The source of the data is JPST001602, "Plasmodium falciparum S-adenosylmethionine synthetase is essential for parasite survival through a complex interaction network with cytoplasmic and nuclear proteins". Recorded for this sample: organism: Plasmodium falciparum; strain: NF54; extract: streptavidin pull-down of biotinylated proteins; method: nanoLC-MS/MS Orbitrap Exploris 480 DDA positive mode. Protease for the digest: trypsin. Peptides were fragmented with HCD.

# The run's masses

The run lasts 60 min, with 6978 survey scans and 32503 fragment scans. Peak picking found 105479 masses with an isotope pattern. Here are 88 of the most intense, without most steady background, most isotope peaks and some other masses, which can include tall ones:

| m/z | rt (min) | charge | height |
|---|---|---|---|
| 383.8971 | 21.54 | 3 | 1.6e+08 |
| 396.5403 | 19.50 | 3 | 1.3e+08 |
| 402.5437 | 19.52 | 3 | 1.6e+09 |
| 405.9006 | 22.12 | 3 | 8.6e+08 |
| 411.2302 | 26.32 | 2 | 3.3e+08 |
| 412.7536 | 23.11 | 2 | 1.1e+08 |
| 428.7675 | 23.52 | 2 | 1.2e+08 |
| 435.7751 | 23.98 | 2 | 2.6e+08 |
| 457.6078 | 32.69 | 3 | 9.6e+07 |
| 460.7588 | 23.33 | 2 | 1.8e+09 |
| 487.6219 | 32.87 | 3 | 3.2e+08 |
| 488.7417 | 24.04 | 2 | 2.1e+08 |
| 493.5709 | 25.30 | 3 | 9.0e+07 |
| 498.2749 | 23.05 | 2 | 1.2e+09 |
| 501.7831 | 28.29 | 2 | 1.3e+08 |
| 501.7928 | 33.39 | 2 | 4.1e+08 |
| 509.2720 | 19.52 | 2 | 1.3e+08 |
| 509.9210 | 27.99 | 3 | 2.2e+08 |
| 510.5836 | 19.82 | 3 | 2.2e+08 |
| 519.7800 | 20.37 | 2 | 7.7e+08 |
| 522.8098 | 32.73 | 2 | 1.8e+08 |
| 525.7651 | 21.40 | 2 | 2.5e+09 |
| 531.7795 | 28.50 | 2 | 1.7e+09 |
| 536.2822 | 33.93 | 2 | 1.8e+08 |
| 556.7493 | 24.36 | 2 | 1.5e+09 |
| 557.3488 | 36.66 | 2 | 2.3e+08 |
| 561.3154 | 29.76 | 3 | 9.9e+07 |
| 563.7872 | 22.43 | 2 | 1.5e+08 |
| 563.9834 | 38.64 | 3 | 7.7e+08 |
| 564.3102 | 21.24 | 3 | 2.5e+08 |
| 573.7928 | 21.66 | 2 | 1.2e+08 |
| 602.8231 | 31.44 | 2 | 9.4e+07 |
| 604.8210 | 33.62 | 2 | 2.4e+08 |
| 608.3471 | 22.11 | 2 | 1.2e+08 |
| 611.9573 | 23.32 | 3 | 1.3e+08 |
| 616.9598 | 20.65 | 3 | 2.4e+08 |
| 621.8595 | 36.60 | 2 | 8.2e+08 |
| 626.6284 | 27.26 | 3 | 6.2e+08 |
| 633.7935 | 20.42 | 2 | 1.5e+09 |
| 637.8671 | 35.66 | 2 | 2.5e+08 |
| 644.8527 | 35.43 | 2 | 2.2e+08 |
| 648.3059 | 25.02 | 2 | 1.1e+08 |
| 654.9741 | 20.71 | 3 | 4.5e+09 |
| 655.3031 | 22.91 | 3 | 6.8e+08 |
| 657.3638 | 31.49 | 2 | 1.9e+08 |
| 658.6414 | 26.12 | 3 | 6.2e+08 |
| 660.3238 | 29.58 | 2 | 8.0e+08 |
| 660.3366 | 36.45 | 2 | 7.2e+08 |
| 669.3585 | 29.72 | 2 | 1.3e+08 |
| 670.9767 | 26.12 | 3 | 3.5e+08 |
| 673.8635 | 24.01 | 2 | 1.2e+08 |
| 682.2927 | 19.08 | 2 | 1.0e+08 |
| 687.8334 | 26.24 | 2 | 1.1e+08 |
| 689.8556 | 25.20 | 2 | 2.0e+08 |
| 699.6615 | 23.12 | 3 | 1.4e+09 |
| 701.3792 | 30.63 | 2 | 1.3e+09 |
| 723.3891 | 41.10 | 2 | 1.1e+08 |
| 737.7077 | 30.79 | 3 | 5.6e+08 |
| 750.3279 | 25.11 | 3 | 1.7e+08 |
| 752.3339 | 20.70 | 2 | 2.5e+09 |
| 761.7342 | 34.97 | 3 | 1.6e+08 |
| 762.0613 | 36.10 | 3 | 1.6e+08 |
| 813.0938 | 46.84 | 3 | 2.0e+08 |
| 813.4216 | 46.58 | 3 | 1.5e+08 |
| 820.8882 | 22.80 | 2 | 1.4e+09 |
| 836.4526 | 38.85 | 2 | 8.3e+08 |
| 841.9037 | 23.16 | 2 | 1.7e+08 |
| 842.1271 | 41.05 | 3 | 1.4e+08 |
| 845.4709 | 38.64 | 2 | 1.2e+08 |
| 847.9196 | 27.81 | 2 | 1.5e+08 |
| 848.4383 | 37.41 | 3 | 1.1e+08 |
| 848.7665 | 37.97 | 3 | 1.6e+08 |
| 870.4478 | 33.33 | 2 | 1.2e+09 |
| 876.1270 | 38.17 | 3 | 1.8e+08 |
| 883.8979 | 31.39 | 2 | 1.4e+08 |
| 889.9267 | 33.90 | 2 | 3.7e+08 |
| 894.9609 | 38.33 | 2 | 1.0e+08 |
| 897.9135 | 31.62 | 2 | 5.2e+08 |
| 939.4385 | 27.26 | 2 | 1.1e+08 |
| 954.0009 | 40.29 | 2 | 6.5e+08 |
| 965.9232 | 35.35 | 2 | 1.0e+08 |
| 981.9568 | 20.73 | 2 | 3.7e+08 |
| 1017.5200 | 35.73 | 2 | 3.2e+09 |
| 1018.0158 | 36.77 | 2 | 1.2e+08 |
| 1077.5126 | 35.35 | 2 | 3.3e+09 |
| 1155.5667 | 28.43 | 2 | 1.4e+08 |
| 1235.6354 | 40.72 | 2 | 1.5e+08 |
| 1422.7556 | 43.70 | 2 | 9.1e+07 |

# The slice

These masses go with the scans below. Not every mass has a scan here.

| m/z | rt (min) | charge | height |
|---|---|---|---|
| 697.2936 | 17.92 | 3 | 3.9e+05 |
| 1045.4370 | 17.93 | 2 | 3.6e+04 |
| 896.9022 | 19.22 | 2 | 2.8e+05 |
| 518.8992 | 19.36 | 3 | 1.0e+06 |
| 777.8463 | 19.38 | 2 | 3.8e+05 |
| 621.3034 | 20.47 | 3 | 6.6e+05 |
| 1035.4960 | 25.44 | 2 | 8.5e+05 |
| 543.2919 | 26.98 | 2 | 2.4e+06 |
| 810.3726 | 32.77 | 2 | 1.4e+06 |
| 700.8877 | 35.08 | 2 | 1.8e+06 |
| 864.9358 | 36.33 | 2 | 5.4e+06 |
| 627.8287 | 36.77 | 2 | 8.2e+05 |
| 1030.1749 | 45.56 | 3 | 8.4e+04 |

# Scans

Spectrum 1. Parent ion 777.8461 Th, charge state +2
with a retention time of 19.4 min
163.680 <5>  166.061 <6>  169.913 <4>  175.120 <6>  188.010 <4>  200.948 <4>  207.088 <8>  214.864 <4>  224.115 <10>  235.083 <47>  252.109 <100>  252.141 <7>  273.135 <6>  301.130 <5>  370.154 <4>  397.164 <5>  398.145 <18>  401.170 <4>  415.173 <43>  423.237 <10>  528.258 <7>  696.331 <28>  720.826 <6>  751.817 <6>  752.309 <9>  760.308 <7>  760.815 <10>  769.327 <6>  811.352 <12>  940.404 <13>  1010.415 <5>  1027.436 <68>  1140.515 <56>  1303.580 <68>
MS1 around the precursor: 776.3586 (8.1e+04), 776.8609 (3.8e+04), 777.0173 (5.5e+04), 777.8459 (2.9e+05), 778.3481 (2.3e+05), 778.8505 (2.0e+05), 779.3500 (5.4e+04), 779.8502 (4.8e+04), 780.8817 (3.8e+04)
Fragment matches: {"175.120": "y1", "423.237": "y3", "696.331": "y6", "811.352": "y7", "940.404": "y8", "1027.436": "y9", "1140.515": "y10", "1303.580": "y11", "720.826": "y12++", "252.109": "b2", "415.173": "b3", "528.258": "b4", "1010.415": "y9-NH3", "235.083": "b2-NH3", "397.164": "b3-H2O", "398.145": "b3-NH3", "224.115": "a2", "769.327": "precursor-NH3++", "273.135": "internal-HY-CO", "301.130": "internal-HY"}
Suggested sequence: NHYISEDSGETFR
How sure: very high, 99%
Next best: -

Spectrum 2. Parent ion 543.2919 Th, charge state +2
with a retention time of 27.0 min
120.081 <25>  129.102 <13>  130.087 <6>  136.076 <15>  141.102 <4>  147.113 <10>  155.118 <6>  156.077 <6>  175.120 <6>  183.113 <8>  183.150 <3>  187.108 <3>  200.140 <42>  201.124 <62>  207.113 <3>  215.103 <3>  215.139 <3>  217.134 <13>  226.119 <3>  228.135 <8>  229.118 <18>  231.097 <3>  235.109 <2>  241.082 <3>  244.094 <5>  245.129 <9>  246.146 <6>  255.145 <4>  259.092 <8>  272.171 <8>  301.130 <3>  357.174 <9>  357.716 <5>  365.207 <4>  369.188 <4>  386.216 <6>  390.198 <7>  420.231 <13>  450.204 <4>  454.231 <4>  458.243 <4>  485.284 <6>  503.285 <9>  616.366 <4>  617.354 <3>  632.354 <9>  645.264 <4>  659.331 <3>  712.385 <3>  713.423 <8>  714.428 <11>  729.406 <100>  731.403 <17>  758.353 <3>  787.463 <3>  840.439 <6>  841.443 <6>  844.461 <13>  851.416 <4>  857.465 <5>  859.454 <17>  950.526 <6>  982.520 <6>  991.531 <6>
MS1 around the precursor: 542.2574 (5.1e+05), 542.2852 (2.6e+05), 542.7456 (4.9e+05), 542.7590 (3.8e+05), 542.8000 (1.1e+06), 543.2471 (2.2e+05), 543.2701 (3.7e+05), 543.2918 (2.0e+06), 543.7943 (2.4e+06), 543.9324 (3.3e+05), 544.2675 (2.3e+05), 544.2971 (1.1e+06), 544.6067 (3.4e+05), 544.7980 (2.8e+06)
Fragment matches: {"175.120": "y1", "272.171": "y2", "386.216": "y3", "485.284": "y4", "632.354": "y5", "729.406": "y6", "365.207": "y6++", "857.465": "y7", "229.118": "b2", "357.174": "b3", "454.231": "b4", "255.145": "y2-NH3", "369.188": "y3-NH3", "712.385": "y6-NH3", "840.439": "y7-NH3", "201.124": "a2", "217.134": "internal-PF-CO", "226.119": "internal-QP", "245.129": "internal-PF", "458.243": "internal-PFVN", "120.081": "imm(F)", "841.443": "y7-NH3 M+1"}
Suggested sequence: DLQPFVNPR
How sure: very high, 99%
Next best: -

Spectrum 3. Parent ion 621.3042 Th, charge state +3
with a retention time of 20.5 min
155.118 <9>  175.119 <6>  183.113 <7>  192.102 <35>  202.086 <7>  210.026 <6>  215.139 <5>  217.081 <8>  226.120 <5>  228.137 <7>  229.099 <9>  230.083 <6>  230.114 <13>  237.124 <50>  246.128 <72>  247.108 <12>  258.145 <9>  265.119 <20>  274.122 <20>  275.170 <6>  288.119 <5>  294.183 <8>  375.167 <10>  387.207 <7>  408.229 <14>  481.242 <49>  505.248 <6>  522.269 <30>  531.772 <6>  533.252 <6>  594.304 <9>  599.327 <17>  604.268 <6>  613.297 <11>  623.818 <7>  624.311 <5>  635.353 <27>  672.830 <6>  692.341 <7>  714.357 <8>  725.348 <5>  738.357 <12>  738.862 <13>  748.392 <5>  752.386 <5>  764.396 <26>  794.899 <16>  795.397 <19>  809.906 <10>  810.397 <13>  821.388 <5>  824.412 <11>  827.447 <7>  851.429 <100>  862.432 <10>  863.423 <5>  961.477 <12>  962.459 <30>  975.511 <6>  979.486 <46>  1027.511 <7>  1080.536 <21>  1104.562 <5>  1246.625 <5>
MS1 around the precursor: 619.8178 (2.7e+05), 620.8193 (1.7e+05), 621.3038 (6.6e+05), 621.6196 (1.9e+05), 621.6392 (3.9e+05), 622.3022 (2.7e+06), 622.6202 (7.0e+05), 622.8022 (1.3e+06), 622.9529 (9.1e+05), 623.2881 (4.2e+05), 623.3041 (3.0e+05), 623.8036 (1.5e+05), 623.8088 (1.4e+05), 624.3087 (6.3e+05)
Fragment matches: {"275.170": "y2", "533.252": "y4", "748.392": "y6", "862.432": "y7", "975.511": "y8", "1104.562": "y9", "738.357": "y12++", "794.899": "y13++", "851.429": "y14++", "274.122": "b2", "387.207": "b3", "258.145": "y2-NH3", "672.830": "y11-NH3++", "613.297": "b10-NH3++", "246.128": "a2", "738.862": "y12++ M+1", "795.397": "y13++ M+1"}
Suggested sequence: C(cam)LLNQEEINKSEEQK
How sure: very high, 99%
Next best: -

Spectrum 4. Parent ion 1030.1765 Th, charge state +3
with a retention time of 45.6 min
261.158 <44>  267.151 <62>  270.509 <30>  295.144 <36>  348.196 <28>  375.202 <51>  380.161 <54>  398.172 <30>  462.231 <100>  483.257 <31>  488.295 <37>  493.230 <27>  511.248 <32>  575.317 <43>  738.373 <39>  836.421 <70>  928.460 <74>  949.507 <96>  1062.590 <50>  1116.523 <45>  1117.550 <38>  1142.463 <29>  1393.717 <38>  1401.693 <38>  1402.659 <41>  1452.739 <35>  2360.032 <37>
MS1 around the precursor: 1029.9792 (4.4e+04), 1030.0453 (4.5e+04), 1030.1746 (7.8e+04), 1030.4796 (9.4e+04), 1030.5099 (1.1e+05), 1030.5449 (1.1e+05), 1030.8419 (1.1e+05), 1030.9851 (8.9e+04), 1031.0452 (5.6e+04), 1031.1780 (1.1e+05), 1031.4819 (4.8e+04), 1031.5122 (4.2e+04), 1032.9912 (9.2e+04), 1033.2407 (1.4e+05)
Fragment matches: {"261.158": "y2", "375.202": "y3", "462.231": "y4", "575.317": "y5", "836.421": "y7", "949.507": "y8", "1062.590": "y9", "1452.739": "y12", "398.172": "b3", "511.248": "b4", "738.373": "b6", "380.161": "b3-H2O", "1402.659": "b12-H2O", "483.257": "a4"}
Suggested sequence: YSFLLNPNNQQTSENEFILNFLSNNK
How sure: high, 90%
Next best: -

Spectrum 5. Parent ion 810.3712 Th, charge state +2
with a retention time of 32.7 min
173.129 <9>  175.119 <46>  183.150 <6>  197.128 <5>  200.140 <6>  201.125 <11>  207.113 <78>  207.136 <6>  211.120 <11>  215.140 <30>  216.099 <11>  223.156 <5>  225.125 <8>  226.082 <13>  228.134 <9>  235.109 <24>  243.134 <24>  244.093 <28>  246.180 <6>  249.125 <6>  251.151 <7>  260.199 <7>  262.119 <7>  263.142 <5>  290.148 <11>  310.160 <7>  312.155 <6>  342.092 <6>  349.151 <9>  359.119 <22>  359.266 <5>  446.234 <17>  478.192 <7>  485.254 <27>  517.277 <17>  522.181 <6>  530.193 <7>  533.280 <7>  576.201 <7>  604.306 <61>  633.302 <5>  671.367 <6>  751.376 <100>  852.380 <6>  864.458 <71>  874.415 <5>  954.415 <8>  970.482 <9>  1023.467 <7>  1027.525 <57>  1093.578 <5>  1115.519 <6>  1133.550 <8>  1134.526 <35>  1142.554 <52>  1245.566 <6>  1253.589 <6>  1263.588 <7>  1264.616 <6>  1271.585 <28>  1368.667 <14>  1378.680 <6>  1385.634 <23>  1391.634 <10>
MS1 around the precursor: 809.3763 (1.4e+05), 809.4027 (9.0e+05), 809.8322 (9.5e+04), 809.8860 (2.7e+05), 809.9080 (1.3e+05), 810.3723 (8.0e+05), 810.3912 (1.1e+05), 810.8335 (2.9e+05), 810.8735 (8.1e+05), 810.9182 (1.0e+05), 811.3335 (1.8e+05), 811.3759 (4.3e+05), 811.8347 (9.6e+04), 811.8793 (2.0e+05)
Fragment matches: {"175.119": "y1", "290.148": "y2", "446.234": "y4", "517.277": "y5", "604.306": "y6", "751.376": "y7", "864.458": "y8", "1027.525": "y9", "1142.554": "y10", "1271.585": "y11", "1385.634": "y12", "235.109": "b2", "349.151": "b3", "478.192": "b4", "1253.589": "y11-H2O", "576.201": "b5-NH3", "207.113": "a2", "216.099": "internal-SAG", "226.082": "internal-NE-H2O", "228.134": "internal-AGV", "244.093": "internal-NE", "262.119": "internal-FN", "359.119": "internal-NED", "522.181": "internal-NEDY"}
Suggested sequence: SFNEDYLFSAGVDR
How sure: very high, 99%
Next best: -

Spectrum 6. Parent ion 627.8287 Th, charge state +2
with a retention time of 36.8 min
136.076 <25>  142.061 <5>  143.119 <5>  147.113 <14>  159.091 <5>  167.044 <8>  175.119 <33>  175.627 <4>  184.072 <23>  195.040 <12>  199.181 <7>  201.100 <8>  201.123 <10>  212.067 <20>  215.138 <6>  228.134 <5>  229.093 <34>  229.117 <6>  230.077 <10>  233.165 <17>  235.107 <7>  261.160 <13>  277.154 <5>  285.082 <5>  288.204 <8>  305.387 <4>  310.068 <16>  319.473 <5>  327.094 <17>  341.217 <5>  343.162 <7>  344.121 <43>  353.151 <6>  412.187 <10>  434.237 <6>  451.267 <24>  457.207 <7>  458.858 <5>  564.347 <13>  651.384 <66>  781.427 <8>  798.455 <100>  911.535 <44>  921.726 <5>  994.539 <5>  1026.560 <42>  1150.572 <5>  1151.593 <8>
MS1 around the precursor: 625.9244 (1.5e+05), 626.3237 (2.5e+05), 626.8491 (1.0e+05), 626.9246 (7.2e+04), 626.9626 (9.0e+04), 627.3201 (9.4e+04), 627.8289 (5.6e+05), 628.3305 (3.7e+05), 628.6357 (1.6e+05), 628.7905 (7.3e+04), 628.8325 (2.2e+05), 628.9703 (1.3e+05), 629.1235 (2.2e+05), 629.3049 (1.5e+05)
Fragment matches: {"175.119": "y1", "288.204": "y2", "451.267": "y3", "564.347": "y4", "651.384": "y5", "798.455": "y6", "911.535": "y7", "1026.560": "y8", "229.093": "b2", "344.121": "b3", "457.207": "b4", "434.237": "y3-NH3", "781.427": "y6-NH3", "212.067": "b2-NH3", "327.094": "b3-NH3", "201.100": "a2", "201.123": "internal-SI", "229.117": "internal-DL", "230.077": "internal-ND", "233.165": "internal-LF-CO", "235.107": "internal-FS", "261.160": "internal-LF", "277.154": "internal-IY", "343.162": "internal-NDL", "136.076": "imm(Y)"}
Suggested sequence: NNDLFSIYLR
How sure: very high, 99%
Next best: -

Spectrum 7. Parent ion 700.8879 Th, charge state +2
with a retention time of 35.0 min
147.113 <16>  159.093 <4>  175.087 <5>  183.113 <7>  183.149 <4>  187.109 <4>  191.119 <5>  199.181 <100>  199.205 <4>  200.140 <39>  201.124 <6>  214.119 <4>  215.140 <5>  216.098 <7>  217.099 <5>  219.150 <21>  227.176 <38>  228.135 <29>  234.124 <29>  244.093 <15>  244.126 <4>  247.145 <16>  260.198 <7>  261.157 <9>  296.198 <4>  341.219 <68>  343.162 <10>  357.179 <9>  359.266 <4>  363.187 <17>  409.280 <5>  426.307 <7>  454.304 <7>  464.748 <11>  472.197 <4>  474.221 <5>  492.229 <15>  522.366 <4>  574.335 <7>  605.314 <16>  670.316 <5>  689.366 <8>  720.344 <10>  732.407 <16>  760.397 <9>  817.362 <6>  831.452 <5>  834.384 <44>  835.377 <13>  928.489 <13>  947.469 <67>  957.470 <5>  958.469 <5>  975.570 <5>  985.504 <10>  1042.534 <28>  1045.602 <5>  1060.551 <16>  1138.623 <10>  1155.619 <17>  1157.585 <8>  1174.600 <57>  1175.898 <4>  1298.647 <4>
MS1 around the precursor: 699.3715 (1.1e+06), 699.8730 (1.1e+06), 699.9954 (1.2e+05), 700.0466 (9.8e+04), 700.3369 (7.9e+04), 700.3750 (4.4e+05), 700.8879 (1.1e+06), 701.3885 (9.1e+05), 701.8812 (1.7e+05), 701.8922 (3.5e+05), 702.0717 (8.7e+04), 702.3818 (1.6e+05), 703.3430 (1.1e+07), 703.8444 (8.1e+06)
Fragment matches: {"147.113": "y1", "363.187": "y3", "492.229": "y4", "605.314": "y5", "720.344": "y6", "834.384": "y7", "947.469": "y8", "1060.551": "y9", "1174.600": "y10", "227.176": "b2", "341.219": "b3", "454.304": "b4", "244.126": "y2-H2O", "474.221": "y4-H2O", "817.362": "y7-NH3", "1042.534": "y9-H2O", "199.181": "a2", "426.307": "a4", "200.140": "internal-IN-CO", "228.135": "internal-IN", "343.162": "internal-IND"}
Suggested sequence: LINIINDIETDK
How sure: very high, 99%
Next best: -

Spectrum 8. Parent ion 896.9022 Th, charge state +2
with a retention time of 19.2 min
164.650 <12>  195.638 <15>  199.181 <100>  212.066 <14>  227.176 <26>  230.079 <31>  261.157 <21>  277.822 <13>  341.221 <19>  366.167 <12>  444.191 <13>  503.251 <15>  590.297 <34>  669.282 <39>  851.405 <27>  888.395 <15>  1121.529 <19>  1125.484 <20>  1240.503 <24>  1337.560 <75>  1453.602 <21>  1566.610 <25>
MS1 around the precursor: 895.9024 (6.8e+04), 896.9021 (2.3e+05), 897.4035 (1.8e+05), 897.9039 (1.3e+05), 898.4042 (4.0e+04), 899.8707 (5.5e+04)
Fragment matches: {"261.157": "y2", "503.251": "y4", "590.297": "y5", "851.405": "y7", "1125.484": "y9", "1240.503": "y10", "1337.560": "y11", "669.282": "y11++", "1566.610": "y13", "227.176": "b2", "341.221": "b3", "199.181": "a2", "888.395": "precursor-NH3++", "230.079": "internal-ND"}
Suggested sequence: IINDPDC(cam)NNFSNQNK
How sure: very high, 99%
Next best: -

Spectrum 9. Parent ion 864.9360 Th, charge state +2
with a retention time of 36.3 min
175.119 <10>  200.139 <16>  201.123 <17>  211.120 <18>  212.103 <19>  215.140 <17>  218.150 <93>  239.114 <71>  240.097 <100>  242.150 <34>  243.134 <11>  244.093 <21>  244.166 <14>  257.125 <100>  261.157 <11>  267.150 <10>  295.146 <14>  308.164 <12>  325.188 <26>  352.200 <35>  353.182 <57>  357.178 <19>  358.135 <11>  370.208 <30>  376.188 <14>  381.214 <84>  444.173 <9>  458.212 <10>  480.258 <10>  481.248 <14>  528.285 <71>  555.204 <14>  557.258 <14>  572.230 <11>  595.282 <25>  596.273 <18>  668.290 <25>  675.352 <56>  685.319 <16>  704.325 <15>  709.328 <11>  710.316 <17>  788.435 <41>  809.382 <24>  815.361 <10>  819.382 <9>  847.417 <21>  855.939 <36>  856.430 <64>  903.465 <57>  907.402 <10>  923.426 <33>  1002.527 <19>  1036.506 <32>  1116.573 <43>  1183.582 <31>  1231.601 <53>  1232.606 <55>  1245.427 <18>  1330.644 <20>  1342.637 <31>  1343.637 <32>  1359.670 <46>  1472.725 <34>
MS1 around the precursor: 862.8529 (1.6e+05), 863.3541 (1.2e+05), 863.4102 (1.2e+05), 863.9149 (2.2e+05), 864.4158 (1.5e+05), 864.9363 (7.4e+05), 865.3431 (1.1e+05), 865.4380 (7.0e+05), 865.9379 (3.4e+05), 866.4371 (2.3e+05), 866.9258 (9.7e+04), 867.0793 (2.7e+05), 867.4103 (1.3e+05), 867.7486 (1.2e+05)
Fragment matches: {"218.150": "y2", "381.214": "y3", "528.285": "y4", "675.352": "y5", "788.435": "y6", "903.465": "y7", "1002.527": "y8", "1116.573": "y9", "1231.601": "y10", "1359.670": "y11", "1472.725": "y12", "257.125": "b2", "370.208": "b3", "200.139": "y2-H2O", "201.123": "y2-NH3", "1342.637": "y11-NH3", "239.114": "b2-H2O", "240.097": "b2-NH3", "352.200": "b3-H2O", "353.182": "b3-NH3", "480.258": "b4-H2O", "481.248": "b4-NH3", "595.282": "b5-H2O", "596.273": "b5-NH3", "709.328": "b6-H2O", "710.316": "b6-NH3", "809.382": "b7-NH3", "923.426": "b8-H2O", "1036.506": "b9-H2O", "1183.582": "b10-H2O", "1330.644": "b11-H2O", "855.939": "precursor-H2O++", "856.430": "precursor-NH3++", "242.150": "internal-QI", "244.093": "internal-QD", "267.150": "internal-FF-CO", "295.146": "internal-FF", "357.178": "internal-IQD", "358.135": "internal-QDN", "376.188": "internal-DLF", "444.173": "internal-DNVD", "1232.606": "y10 M+1", "1343.637": "y11-NH3 M+1"}
Suggested sequence: QQIQDNVDLFFYAK
How sure: very high, 99%
Next best: -

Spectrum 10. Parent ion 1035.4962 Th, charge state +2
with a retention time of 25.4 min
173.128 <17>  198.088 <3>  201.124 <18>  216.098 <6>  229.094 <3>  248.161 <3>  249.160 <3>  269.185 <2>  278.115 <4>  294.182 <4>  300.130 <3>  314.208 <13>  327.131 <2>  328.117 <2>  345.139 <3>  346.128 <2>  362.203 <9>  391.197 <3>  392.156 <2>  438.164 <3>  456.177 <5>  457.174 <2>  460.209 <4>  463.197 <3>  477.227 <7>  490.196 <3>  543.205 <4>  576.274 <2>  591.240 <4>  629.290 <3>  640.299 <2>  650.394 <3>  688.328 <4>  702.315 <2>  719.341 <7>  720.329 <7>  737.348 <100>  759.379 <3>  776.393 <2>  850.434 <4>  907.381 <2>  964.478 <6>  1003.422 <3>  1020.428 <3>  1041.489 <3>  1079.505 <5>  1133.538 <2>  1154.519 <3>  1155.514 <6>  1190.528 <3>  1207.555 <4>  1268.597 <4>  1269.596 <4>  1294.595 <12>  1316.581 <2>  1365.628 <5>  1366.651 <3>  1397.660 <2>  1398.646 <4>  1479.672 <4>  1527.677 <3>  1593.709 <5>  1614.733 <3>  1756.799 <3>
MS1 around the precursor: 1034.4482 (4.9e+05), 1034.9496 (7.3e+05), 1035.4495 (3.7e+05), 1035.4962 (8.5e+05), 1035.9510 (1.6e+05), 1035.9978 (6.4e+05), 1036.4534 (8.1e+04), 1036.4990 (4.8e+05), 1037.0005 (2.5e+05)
Fragment matches: {"248.161": "y2", "362.203": "y3", "477.227": "y4", "640.299": "y5", "737.348": "y6", "850.434": "y7", "964.478": "y8", "1079.505": "y9", "1207.555": "y10", "1294.595": "y11", "1365.628": "y12", "1479.672": "y13", "1593.709": "y14", "1756.799": "y15", "201.124": "b2", "314.208": "b3", "776.393": "b7", "460.209": "y4-NH3", "719.341": "y6-H2O", "720.329": "y6-NH3", "1190.528": "y10-NH3", "688.328": "b6-NH3", "759.379": "b7-NH3", "173.128": "a2", "198.088": "internal-SQ-H2O", "216.098": "internal-SQ", "229.094": "internal-NN", "278.115": "internal-YN", "300.130": "internal-NNA", "391.197": "internal-IYN", "392.156": "internal-YNN", "463.197": "internal-YNNA", "490.196": "internal-PYDN", "591.240": "internal-PYDNT"}
Suggested sequence: SIIYNNASQDNIPYDNTK
How sure: very high, 99%
Next best: -

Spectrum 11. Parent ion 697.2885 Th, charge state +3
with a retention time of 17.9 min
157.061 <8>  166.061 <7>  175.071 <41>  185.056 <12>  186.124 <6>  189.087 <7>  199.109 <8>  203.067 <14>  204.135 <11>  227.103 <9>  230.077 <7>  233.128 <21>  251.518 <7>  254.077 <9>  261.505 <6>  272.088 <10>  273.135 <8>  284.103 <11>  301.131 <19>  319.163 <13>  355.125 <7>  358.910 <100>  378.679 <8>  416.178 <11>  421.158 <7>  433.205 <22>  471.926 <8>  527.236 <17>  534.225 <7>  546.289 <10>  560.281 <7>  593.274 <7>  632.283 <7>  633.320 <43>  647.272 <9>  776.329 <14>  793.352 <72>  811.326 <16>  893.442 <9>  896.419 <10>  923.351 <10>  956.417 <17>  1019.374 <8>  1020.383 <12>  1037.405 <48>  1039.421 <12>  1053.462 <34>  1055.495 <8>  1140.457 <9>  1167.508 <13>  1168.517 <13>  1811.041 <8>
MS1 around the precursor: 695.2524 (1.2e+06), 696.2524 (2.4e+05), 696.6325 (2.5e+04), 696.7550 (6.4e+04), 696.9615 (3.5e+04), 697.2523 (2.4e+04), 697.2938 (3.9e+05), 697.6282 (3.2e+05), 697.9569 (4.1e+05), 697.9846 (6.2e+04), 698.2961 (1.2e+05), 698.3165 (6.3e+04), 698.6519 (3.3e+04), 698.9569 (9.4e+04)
Fragment matches: {"204.135": "y2", "319.163": "y3", "433.205": "y4", "546.289": "y5", "633.320": "y6", "793.352": "y7", "956.417": "y8", "1053.462": "y9", "527.236": "y9++", "1167.508": "y10", "203.067": "b2", "923.351": "b9", "1037.405": "b10", "186.124": "y2-H2O", "416.178": "y4-NH3", "776.329": "y7-NH3", "185.056": "b2-H2O", "272.088": "b3-H2O", "1020.383": "b10-NH3", "175.071": "a2", "189.087": "internal-ST", "230.077": "internal-DN", "1168.517": "y10 M+1"}
Suggested sequence: DSSTSSKDDNPYC(cam)SINDGK
How sure: high, 90%
Next best: -

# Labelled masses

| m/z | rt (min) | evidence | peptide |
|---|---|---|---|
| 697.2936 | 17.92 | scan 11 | DSSTSSKDDNPYC(cam)SINDGK |
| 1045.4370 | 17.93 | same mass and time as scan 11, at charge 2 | DSSTSSKDDNPYC(cam)SINDGK |
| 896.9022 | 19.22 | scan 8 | IINDPDC(cam)NNFSNQNK |
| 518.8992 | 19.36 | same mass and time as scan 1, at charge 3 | NHYISEDSGETFR |
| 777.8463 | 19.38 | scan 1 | NHYISEDSGETFR |
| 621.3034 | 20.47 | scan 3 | C(cam)LLNQEEINKSEEQK |
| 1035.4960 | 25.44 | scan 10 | SIIYNNASQDNIPYDNTK |
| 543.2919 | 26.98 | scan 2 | DLQPFVNPR |
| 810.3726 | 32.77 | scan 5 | SFNEDYLFSAGVDR |
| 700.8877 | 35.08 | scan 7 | LINIINDIETDK |
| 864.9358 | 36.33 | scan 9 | QQIQDNVDLFFYAK |
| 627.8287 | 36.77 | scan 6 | NNDLFSIYLR |
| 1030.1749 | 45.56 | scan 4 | YSFLLNPNNQQTSENEFILNFLSNNK |